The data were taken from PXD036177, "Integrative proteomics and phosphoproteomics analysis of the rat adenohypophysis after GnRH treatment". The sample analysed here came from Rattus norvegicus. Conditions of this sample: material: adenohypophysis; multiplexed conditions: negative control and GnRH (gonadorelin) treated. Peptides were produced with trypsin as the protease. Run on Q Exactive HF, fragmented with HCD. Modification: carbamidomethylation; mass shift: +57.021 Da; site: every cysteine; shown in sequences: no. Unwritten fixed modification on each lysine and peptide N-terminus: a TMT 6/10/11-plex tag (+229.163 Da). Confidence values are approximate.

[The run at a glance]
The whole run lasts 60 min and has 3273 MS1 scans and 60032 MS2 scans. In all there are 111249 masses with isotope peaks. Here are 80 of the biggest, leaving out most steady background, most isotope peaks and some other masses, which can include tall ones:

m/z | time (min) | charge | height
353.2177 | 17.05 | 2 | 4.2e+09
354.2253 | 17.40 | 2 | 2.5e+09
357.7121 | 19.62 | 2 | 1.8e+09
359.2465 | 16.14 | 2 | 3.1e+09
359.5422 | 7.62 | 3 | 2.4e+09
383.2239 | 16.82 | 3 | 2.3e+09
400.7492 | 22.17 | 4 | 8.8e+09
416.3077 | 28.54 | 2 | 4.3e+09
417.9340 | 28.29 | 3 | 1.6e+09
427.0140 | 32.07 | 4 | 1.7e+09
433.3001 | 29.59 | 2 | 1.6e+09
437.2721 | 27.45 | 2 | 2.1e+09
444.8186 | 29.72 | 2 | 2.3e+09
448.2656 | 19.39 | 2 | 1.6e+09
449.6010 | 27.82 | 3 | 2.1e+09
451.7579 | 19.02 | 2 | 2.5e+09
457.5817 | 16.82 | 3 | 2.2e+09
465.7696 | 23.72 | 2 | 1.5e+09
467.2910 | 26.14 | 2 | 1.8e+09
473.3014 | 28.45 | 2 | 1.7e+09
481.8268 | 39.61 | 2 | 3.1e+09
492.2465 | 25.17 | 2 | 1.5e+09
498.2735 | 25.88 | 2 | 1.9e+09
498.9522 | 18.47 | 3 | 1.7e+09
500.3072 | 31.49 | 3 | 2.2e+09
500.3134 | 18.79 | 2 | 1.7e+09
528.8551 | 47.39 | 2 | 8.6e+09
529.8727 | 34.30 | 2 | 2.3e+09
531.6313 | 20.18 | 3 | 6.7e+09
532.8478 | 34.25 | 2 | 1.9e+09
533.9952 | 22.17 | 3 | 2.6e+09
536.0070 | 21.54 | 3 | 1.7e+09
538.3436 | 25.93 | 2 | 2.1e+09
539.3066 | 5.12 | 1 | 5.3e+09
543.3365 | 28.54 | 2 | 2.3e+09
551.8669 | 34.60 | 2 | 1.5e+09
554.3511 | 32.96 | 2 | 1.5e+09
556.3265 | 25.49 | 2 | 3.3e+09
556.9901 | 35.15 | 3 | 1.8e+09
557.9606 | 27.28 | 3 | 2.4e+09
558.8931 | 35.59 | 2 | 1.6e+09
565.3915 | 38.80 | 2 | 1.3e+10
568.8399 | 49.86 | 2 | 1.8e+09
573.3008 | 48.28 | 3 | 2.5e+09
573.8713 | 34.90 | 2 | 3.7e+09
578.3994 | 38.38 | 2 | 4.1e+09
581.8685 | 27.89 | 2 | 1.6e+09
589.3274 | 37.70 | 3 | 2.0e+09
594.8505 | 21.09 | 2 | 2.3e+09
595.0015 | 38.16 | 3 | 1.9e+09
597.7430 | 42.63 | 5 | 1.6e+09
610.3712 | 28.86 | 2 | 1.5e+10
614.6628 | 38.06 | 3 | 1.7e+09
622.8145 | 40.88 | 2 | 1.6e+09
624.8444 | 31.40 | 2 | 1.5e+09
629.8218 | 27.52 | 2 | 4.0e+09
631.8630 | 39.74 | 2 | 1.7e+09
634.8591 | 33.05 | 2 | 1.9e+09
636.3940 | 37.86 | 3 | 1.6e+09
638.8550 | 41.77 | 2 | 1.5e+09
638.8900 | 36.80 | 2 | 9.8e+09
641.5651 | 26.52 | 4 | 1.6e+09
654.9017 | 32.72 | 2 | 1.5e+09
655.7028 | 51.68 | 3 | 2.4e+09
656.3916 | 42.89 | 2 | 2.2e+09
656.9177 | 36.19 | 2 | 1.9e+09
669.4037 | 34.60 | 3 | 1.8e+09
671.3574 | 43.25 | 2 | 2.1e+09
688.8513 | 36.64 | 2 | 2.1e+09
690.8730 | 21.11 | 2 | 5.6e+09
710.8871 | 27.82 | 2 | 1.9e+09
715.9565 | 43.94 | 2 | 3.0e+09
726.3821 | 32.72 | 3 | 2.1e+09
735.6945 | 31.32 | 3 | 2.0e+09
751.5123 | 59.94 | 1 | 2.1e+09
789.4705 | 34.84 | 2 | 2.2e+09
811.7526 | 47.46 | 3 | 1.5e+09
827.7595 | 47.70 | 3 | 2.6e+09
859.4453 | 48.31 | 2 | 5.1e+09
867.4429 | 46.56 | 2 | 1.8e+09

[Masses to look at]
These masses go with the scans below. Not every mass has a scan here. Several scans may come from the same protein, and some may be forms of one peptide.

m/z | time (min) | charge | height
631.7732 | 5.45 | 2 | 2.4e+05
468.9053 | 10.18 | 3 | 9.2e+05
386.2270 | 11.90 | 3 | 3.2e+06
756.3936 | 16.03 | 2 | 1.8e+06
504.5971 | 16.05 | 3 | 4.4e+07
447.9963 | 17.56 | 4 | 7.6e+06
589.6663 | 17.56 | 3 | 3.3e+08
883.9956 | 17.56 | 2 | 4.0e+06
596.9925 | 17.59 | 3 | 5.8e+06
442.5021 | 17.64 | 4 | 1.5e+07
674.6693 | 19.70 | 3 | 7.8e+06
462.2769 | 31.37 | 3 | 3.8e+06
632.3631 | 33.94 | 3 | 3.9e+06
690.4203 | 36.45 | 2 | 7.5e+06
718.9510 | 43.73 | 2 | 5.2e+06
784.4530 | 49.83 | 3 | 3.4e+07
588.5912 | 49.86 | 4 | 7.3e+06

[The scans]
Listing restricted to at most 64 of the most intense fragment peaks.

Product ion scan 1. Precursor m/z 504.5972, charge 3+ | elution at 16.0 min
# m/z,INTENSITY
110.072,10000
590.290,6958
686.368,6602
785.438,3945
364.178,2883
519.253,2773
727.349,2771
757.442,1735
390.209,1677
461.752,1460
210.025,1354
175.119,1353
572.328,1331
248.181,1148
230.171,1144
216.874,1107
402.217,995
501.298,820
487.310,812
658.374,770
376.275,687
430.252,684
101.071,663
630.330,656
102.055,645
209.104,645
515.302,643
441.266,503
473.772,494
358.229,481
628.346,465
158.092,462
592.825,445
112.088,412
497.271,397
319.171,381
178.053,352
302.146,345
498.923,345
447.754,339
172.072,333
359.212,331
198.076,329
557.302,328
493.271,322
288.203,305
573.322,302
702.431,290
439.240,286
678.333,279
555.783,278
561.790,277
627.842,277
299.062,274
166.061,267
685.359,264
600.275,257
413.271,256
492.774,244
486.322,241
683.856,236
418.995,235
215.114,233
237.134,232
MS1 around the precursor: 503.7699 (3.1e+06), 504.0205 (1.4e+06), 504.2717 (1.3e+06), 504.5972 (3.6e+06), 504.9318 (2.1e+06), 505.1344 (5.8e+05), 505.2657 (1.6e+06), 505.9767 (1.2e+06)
Peptide: GDLGNVHAEASGR
Certainty: 99%
Lower-ranked matches: none in contention
What each peak is: {"y1": 175.119, "y3": 319.171, "y4": 390.209, "y5": 519.253, "y6": 590.290, "y7": 727.349, "y7++": 364.178, "y11++": 555.783, "b2": 402.217, "b3": 515.302, "b4": 572.328, "b5": 686.368, "b6": 785.438, "b7++": 461.752, "b8++": 497.271, "b9++": 561.790, "y1-NH3": 158.092, "y2-NH3": 215.114, "y3-NH3": 302.146, "a3": 487.310, "a5": 658.374, "a6": 757.442, "p-NH3+++": 498.923, "GN internal": 172.072, "HA internal": 209.104, "VH internal": 237.134, "immonium E": 102.055, "immonium H": 110.072, "immonium R-NH3": 112.088, "whole tag": 230.171}

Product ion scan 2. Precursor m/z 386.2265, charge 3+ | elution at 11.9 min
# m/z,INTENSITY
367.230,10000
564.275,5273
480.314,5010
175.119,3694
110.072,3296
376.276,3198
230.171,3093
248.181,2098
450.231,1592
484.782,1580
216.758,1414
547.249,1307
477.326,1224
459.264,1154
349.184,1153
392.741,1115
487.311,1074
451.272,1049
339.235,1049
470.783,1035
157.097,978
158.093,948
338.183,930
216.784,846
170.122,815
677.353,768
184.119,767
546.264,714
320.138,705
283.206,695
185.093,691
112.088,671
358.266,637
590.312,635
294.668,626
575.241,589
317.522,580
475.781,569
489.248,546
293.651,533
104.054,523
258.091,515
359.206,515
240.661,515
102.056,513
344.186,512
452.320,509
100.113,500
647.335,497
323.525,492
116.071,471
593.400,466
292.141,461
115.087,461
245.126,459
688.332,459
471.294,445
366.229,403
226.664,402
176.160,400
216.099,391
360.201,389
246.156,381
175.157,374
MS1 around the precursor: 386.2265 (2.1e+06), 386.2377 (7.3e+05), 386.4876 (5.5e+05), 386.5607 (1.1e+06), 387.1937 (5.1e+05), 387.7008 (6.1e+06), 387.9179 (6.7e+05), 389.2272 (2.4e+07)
Peptide: HIINTSSR
Certainty: 99%
Lower-ranked matches: none in contention
What each peak is: {"y1": 175.119, "y3": 349.184, "y4": 450.231, "y5": 564.275, "y6": 677.353, "b1": 367.230, "b1++": 184.119, "b2": 480.314, "b2++": 240.661, "b3": 593.400, "y1-NH3": 158.093, "y2-NH3": 245.126, "y5-H2O": 546.264, "y5-NH3": 547.249, "a1": 339.235, "a2": 452.320, "NT internal": 216.099, "immonium H": 110.072, "immonium R-NH3": 112.088, "whole tag": 230.171}

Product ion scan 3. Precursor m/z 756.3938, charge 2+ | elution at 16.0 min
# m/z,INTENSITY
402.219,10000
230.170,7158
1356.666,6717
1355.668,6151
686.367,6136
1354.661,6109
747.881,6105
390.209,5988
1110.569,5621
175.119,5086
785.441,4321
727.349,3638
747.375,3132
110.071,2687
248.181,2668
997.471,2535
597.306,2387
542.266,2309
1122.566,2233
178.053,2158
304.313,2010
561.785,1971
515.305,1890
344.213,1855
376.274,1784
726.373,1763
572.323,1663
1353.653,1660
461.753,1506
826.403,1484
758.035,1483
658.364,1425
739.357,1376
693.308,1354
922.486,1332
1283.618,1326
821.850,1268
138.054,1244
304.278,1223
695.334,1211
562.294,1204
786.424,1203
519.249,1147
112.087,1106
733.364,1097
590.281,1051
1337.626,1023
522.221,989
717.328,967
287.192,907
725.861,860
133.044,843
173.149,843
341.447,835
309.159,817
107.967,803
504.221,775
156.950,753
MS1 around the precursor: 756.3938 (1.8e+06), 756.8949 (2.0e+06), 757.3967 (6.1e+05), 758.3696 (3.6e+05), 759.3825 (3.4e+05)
The same neutral mass as scan 1, in a different charge state and at about the same time. Recurring here: that scan's b6, b7++, b9++, y1, y4, y5, y6 and y7.
Peptide: GDLGNVHAEASGR
Certainty: 99%
Lower-ranked matches: none in contention
What each peak is: {"y1": 175.119, "y4": 390.209, "y5": 519.249, "y6": 590.281, "y7": 727.349, "y8": 826.403, "y10": 997.471, "y11": 1110.569, "b1": 287.192, "b2": 402.219, "b3": 515.305, "b4": 572.323, "b5": 686.367, "b6": 785.441, "b7": 922.486, "b7++": 461.753, "b9": 1122.566, "b9++": 561.785, "b10++": 597.306, "p-H2O++": 747.375, "p-NH3++": 747.881, "immonium H": 110.071, "immonium R-NH3": 112.087, "whole tag": 230.170}

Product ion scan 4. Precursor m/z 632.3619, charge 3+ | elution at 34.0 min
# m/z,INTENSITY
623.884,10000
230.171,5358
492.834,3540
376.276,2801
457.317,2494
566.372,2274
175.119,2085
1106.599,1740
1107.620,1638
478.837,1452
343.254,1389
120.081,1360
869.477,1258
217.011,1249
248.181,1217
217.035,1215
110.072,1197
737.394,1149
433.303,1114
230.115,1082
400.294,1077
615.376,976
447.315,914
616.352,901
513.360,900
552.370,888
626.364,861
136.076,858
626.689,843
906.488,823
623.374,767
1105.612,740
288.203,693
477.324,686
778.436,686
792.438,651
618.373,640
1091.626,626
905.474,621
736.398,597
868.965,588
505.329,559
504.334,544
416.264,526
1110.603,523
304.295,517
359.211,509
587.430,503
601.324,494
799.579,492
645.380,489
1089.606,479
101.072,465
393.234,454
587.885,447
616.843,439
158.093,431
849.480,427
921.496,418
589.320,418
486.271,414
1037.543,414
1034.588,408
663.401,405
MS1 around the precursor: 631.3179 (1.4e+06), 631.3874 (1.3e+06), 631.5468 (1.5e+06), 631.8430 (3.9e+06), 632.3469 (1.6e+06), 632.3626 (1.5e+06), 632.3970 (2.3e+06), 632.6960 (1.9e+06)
Peptide: KNCLEEWTK
Certainty: 90%
Lower-ranked matches: none in contention
What each peak is: {"y1": 376.276, "y2": 477.324, "y3": 663.401, "y4": 792.438, "y5": 921.496, "y6": 1034.588, "b1": 587.430, "b6++": 616.843, "y3-H2O": 645.380, "p-H2O+++": 626.364, "p-NH3+++": 626.689, "whole tag": 230.171}

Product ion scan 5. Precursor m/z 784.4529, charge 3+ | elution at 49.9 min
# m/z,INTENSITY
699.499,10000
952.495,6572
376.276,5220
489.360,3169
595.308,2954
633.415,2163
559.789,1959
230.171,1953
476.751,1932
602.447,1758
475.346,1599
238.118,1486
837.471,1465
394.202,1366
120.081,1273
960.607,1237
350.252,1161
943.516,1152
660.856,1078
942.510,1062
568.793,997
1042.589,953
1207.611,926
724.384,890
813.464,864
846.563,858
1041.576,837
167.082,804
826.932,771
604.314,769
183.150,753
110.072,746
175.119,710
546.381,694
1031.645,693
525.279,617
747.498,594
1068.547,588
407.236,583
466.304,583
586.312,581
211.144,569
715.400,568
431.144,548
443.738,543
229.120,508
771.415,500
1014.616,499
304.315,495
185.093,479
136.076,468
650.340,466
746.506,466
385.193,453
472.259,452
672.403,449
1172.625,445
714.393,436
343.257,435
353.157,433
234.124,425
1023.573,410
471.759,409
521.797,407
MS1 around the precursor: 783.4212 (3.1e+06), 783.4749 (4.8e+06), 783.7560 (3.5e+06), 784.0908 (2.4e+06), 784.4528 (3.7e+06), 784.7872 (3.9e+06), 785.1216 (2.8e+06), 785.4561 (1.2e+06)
Peptide: HVEELDPSALANFPLLK
Certainty: 99%
Lower-ranked matches: none in contention
What each peak is: {"y1": 376.276, "y2": 489.360, "y3": 602.447, "y4": 699.499, "y4++": 350.252, "y5": 846.563, "y6": 960.607, "y7": 1031.645, "y15++": 943.516, "b2": 466.304, "b4": 724.384, "b5": 837.471, "b6": 952.495, "b6++": 476.751, "b7++": 525.279, "b8++": 568.793, "b9": 1207.611, "b9++": 604.314, "b10++": 660.856, "b13++": 826.932, "y7-NH3": 1014.616, "b8-H2O++": 559.789, "b9-H2O++": 595.308, "PS-H2O internal": 167.082, "PL-CO internal": 183.150, "PS internal": 185.093, "PL internal": 211.144, "VE internal": 229.120, "NFPL internal": 472.259, "immonium H": 110.072, "immonium F": 120.081, "whole tag": 230.171}

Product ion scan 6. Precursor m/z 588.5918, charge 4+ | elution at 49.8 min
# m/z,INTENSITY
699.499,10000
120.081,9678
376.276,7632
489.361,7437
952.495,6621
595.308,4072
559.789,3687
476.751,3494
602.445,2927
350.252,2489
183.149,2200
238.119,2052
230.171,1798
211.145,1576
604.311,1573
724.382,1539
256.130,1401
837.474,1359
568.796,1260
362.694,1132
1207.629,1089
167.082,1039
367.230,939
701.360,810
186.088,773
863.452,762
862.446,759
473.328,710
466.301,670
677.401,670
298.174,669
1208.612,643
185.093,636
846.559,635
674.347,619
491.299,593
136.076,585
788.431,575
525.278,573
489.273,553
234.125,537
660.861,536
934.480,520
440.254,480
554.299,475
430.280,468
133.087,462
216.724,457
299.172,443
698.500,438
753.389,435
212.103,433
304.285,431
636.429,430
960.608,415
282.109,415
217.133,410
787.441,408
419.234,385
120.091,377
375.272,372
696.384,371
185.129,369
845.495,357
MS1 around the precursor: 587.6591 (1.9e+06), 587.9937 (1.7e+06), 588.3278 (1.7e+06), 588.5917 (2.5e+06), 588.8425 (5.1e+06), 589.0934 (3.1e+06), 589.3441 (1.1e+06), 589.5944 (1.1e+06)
Same neutral mass as scan 5, in a different charge state and at about the same time. The peaks in common include scan 5's b10++, y1, y2, y3, y4, y4++, y5 and y6.
Peptide: HVEELDPSALANFPLLK
Certainty: 99%
Lower-ranked matches: none in contention
What each peak is: {"y1": 376.276, "y2": 489.361, "y3": 602.445, "y4": 699.499, "y4++": 350.252, "y5": 846.559, "y6": 960.608, "b1": 367.230, "b2": 466.301, "b3++": 298.174, "b4": 724.382, "b4++": 362.694, "b5": 837.474, "b5++": 419.234, "b6": 952.495, "b6++": 476.751, "b7++": 525.278, "b8++": 568.796, "b9": 1207.629, "b9++": 604.311, "b10++": 660.861, "b12++": 753.389, "b6-H2O": 934.480, "b8-H2O++": 559.789, "b9-H2O++": 595.308, "a4": 696.384, "PS-H2O internal": 167.082, "PL-CO internal": 183.149, "PS internal": 185.093, "AL internal": 185.129, "AN internal": 186.088, "PL internal": 211.145, "PSA-H2O internal": 238.119, "PSA internal": 256.130, "LAN internal": 299.172, "PSALA internal": 440.254, "immonium F": 120.081, "whole tag": 230.171}

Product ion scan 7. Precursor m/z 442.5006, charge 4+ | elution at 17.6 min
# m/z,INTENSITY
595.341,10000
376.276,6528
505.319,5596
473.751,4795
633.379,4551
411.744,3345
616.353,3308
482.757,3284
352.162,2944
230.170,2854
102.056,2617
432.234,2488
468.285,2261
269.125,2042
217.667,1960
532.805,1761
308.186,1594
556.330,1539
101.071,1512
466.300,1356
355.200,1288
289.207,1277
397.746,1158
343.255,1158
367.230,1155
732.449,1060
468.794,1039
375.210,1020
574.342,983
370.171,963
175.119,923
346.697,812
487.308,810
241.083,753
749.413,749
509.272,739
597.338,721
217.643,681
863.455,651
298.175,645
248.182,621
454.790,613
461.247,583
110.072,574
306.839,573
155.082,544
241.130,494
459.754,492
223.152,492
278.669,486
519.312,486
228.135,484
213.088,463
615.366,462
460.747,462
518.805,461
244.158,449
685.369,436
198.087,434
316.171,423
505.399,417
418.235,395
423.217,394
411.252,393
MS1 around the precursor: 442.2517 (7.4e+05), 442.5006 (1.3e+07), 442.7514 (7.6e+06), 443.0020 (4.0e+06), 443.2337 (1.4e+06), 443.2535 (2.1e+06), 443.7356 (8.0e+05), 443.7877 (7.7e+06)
Peptide: HVEPGNTAVQEK
Certainty: 99%
Lower-ranked matches: none in contention
What each peak is: {"y1": 376.276, "y2": 505.319, "y3": 633.379, "y4": 732.449, "b1": 367.230, "b2": 466.300, "b3": 595.341, "b3++": 298.175, "b4++": 346.697, "b5": 749.413, "b5++": 375.210, "b6": 863.455, "b6++": 432.234, "b7++": 482.757, "y2-H2O": 487.308, "y2-H2O++": 244.158, "y3-H2O": 615.366, "y3-NH3": 616.353, "y3-H2O++": 308.186, "b7-H2O++": 473.751, "b8-H2O++": 509.272, "PG internal": 155.082, "VQ internal": 228.135, "PGN internal": 269.125, "PGNT internal": 370.171, "immonium Q": 101.071, "immonium E": 102.056, "immonium H": 110.072, "whole tag": 230.170}

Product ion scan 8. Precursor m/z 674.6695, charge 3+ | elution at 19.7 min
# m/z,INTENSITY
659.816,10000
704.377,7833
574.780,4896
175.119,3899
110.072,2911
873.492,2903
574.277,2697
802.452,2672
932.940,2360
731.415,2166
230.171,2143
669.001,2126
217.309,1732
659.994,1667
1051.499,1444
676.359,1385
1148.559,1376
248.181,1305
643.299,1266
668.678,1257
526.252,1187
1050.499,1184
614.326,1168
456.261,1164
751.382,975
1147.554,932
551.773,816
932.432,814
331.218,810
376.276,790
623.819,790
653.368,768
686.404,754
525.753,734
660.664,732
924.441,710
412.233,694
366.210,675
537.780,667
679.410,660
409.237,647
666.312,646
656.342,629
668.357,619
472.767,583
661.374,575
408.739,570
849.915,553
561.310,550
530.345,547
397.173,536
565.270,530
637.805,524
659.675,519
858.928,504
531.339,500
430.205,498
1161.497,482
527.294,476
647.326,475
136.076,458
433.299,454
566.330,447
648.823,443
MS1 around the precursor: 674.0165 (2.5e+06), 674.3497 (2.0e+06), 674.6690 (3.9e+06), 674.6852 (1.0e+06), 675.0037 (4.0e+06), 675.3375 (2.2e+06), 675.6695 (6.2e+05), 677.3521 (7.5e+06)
Peptide: TVQQHAGETDPVTTMR plus a sodium ion in place of a proton (+21.982 Da), site not determined
Certainty: 35%
Lower-ranked matches: none in contention
What each peak is: {"y1": 175.119, "y6": 704.377, "b1": 331.218, "b4": 686.404, "b5++": 412.233, "b8++": 551.773, "b10++": 659.816, "b14++": 858.928, "b15++": 924.441, "b14-H2O++": 849.915, "a3": 530.345, "p-NH3+++": 669.001, "immonium H": 110.072, "whole tag": 230.171}

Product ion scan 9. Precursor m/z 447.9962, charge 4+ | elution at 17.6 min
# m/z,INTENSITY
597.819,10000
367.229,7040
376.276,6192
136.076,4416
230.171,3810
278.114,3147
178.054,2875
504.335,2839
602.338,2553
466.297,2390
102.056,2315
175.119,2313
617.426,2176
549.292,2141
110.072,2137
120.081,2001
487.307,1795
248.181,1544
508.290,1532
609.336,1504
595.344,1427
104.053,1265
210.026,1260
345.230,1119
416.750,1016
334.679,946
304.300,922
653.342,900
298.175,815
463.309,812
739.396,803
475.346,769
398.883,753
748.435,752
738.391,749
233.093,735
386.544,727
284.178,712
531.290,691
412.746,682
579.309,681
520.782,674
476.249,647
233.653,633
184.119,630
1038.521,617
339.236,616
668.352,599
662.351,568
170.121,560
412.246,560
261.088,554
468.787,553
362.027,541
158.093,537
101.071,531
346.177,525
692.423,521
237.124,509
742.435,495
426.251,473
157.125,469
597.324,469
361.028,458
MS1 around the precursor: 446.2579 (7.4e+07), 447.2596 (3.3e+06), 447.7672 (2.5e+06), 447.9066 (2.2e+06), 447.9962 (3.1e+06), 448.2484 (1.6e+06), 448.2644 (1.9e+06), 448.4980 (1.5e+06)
Compared with scan 7, the neutral mass is about 21.98 Da heavier. Shared peaks include scan 7's b1, b2, b3, b3++ and y1.
Peptide: HVEPGNTAVQEK plus a sodium ion in place of a proton (+21.982 Da), site not determined
Certainty: 70%
Lower-ranked matches: HVEPGNTAVEQK with a sodium ion in place of a proton (+21.982 Da) (unlocalised) 20%
What each peak is for the leading candidate: {"y1": 376.276, "y7++": 520.782, "y8++": 549.292, "y9++": 597.819, "b1": 367.229, "b1++": 184.119, "b2": 466.297, "b2++": 233.653, "b3": 595.344, "b3++": 298.175, "a1": 339.236, "immonium Q": 101.071, "immonium E": 102.056, "immonium H": 110.072, "whole tag": 230.171}

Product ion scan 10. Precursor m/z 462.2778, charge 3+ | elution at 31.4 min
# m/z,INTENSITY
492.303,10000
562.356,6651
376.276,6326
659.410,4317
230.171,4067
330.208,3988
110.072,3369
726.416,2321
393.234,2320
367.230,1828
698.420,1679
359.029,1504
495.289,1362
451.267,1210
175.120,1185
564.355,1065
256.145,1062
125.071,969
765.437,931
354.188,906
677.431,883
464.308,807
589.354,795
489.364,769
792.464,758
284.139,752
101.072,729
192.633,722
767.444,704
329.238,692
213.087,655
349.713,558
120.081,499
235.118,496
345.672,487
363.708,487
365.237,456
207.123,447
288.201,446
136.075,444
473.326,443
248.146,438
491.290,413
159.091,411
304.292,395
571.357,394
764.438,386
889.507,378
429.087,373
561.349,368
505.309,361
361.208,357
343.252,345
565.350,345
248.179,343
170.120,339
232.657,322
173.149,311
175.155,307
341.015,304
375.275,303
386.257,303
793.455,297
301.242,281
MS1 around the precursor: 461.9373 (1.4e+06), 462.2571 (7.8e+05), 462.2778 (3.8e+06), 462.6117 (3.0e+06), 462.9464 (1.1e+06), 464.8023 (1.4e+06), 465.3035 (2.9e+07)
Peptide: YVPHPWK
Certainty: 98%
Lower-ranked matches: none in contention
What each peak is: {"y1": 376.276, "y2": 562.356, "y3": 659.410, "y3++": 330.208, "b1": 393.234, "b2": 492.303, "b3": 589.354, "b4": 726.416, "b4++": 363.708, "a1": 365.237, "a2": 464.308, "a4": 698.420, "PH-CO internal": 207.123, "PH internal": 235.118, "PW-CO internal": 256.145, "PW internal": 284.139, "immonium H": 110.072, "immonium Y": 136.075, "immonium W": 159.091, "whole tag": 230.171}

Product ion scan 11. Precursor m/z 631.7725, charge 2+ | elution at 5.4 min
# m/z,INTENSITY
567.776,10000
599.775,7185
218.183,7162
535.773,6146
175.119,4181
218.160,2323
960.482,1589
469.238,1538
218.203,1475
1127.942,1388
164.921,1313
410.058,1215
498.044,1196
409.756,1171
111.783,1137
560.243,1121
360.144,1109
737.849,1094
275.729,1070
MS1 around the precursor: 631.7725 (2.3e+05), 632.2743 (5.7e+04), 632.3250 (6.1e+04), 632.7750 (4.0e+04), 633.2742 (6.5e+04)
Peptide: not identified

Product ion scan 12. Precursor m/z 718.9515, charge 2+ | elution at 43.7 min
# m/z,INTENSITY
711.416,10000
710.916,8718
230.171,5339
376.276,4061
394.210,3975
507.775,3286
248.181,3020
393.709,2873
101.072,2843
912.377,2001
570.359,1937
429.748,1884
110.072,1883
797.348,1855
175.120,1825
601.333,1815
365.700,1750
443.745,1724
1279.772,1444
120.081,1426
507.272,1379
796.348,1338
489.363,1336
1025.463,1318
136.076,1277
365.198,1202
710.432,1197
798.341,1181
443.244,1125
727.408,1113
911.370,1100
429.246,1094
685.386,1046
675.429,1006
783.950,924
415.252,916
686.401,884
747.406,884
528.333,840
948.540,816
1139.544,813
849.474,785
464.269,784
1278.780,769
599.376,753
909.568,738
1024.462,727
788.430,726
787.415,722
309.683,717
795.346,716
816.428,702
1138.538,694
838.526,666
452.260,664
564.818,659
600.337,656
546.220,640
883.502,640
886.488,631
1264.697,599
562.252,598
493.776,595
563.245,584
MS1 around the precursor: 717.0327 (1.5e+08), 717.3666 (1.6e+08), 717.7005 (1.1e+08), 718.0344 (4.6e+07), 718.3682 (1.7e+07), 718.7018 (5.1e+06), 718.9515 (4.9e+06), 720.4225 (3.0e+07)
Peptide: GQLASYVLK
Certainty: 90%
Lower-ranked matches: none in contention
What each peak is: {"y1": 376.276, "y2": 489.363, "y5": 838.526, "y6": 909.568, "b2": 415.252, "b3": 528.333, "b4": 599.376, "b5": 686.401, "b6": 849.474, "b7": 948.540, "p-NH3++": 710.432, "immonium Q": 101.072, "immonium Y": 136.076, "whole tag": 230.171}

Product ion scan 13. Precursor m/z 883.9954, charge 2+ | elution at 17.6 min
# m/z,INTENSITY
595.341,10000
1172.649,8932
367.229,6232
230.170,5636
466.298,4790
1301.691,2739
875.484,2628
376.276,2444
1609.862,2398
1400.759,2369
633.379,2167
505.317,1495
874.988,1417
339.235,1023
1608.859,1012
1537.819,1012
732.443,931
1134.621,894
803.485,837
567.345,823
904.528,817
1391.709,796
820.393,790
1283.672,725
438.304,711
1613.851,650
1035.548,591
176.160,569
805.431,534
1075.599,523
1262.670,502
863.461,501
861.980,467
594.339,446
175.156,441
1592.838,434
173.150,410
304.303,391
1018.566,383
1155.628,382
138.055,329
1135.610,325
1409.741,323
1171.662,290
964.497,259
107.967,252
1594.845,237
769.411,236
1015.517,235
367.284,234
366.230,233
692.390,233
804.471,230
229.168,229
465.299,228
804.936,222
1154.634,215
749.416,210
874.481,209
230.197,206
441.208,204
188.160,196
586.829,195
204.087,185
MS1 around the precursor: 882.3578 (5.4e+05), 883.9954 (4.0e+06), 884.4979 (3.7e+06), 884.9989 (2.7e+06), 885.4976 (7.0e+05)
Same neutral mass as scan 7, in a different charge state and at about the same time. Shared peaks include scan 7's b2, b3, b5, b6, y1, y2, y3 and y4.
Peptide: HVEPGNTAVQEK
Certainty: 99%
Lower-ranked matches: none in contention
What each peak is: {"y1": 376.276, "y2": 505.317, "y3": 633.379, "y4": 732.443, "y5": 803.485, "y6": 904.528, "y7": 1018.566, "y8": 1075.599, "y9": 1172.649, "y9++": 586.829, "y10": 1301.691, "y11": 1400.759, "b1": 367.229, "b2": 466.298, "b3": 595.341, "b4": 692.390, "b5": 749.416, "b6": 863.461, "b7": 964.497, "b8": 1035.548, "b9": 1134.621, "b10": 1262.670, "b11": 1391.709, "y9-H2O": 1154.634, "y9-NH3": 1155.628, "y10-H2O": 1283.672, "a1": 339.235, "a2": 438.304, "a3": 567.345, "p-H2O++": 874.988, "p-NH3++": 875.484, "PGNTA internal": 441.208, "whole tag": 230.170}

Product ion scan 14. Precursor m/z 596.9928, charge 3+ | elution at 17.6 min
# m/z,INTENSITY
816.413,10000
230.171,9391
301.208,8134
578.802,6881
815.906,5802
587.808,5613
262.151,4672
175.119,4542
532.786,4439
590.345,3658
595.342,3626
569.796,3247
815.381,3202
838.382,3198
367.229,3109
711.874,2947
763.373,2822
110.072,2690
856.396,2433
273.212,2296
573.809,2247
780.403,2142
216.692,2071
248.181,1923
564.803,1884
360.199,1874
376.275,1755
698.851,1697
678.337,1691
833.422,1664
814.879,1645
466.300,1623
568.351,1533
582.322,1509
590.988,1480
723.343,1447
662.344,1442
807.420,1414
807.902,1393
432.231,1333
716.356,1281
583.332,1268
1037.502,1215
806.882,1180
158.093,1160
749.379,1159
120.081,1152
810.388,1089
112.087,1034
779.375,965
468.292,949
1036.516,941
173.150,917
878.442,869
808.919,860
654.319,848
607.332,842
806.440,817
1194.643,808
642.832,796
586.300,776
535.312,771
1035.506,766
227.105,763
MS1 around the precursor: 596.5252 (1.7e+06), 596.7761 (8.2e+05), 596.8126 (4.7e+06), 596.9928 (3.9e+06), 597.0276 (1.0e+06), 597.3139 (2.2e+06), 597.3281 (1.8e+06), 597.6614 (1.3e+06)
Peptide: not identified

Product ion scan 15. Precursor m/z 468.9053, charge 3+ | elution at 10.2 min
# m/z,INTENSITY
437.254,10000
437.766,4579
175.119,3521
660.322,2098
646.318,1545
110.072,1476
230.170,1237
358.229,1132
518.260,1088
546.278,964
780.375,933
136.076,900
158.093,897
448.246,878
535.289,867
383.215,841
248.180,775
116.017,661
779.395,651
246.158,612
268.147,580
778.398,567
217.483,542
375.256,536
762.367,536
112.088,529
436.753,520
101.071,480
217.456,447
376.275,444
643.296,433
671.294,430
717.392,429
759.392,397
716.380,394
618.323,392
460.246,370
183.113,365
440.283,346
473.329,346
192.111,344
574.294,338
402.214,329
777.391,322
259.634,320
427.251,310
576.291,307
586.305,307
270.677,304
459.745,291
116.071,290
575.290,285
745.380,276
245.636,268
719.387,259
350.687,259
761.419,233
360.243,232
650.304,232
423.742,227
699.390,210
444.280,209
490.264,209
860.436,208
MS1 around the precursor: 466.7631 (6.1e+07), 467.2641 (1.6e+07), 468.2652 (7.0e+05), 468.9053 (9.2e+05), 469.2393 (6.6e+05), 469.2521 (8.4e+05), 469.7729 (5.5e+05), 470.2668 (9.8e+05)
Peptide: QCQVNYHAR
Certainty: 99%
Lower-ranked matches: none in contention
What each peak is: {"y1": 175.119, "y2": 246.158, "y3": 383.215, "y3++": 192.111, "y4": 546.278, "y5": 660.322, "y6": 759.392, "b1": 358.229, "b2": 518.260, "b3": 646.318, "b4": 745.380, "y1-NH3": 158.093, "y5-NH3": 643.296, "a2": 490.264, "a3": 618.323, "a4": 717.392, "immonium Q": 101.071, "immonium H": 110.072, "immonium R-NH3": 112.088, "immonium Y": 136.076, "whole tag": 230.170}

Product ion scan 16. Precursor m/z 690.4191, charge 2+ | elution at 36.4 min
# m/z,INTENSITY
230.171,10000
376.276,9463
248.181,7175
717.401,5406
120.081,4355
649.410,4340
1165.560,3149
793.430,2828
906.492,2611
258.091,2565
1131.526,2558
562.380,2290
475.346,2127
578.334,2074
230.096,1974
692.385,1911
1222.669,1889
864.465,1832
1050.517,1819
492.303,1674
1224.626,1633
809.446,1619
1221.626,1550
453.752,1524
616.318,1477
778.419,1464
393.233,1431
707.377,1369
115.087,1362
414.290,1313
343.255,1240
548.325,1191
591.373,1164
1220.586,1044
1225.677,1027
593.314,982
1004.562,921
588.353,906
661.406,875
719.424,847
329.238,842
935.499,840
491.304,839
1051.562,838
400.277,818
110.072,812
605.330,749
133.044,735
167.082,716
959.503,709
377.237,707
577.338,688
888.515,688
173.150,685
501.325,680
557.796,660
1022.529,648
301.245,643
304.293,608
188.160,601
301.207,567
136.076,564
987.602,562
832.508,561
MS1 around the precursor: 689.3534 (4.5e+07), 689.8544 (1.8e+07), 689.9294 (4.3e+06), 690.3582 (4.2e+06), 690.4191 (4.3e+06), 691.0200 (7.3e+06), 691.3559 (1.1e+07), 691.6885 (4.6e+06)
Peptide: YVVQIGDK
Certainty: 99%
Lower-ranked matches: none in contention
What each peak is: {"y1": 376.276, "y2": 491.304, "y3": 548.325, "y4": 661.406, "y7": 987.602, "b1": 393.233, "b2": 492.303, "b3": 591.373, "b4": 719.424, "b5": 832.508, "b7": 1004.562, "immonium Y": 136.076, "whole tag": 230.171}
Probable second peptide in the scan: IASSEFADDPCSSVK/3 at m/z 691.02, with b2 414.290, y2 475.346, b3 501.325, y3 562.380, b4 588.353, y4 649.410, b5 717.401, b6 864.465, y6 906.492, b7 935.499, b9 1165.560

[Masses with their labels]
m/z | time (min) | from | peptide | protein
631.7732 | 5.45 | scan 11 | unassigned | -
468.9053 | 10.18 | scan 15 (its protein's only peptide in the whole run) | QCQVNYHAR | Slc25a46 (rests on one peptide)
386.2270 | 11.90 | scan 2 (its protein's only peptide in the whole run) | HIINTSSR | Pdzd8 (rests on one peptide)
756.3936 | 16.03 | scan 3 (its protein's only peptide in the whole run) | GDLGNVHAEASGR | Ccs (rests on one peptide)
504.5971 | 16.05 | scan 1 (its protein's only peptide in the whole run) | GDLGNVHAEASGR | Ccs (rests on one peptide)
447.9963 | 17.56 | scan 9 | HVEPGNTAVQEK and a sodium ion in place of a proton (+21.982 Da), position not fixed by the fragments (uncertain) | Hagh, if the peptide is right
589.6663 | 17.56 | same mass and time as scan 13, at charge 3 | HVEPGNTAVQEK | Hagh
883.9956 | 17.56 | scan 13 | HVEPGNTAVQEK | Hagh
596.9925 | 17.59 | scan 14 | unassigned | -
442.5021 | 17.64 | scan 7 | HVEPGNTAVQEK | Hagh
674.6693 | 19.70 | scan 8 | TVQQHAGETDPVTTMR, carrying a sodium ion in place of a proton (+21.982 Da) at an undetermined site (only a guess) | Hagh, if the peptide is right
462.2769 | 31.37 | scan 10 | YVPHPWK | Dync2h1
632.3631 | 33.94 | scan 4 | KNCLEEWTK | Dync2h1
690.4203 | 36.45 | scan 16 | YVVQIGDK | Dync2h1
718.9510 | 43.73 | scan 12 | GQLASYVLK | Dync2h1
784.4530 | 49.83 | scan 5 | HVEELDPSALANFPLLK | Gsta3
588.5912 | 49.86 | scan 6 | HVEELDPSALANFPLLK | Gsta3

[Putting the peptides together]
- Scans 4, 10, 12 and 16: 4 peptides of Cytoplasmic dynein 2 heavy chain 1 (Dync2h1, Q9JJ79). These scans cover residues 309-315, 2236-2244, 3222-3230 and 3350-3357 of its 4306 residues.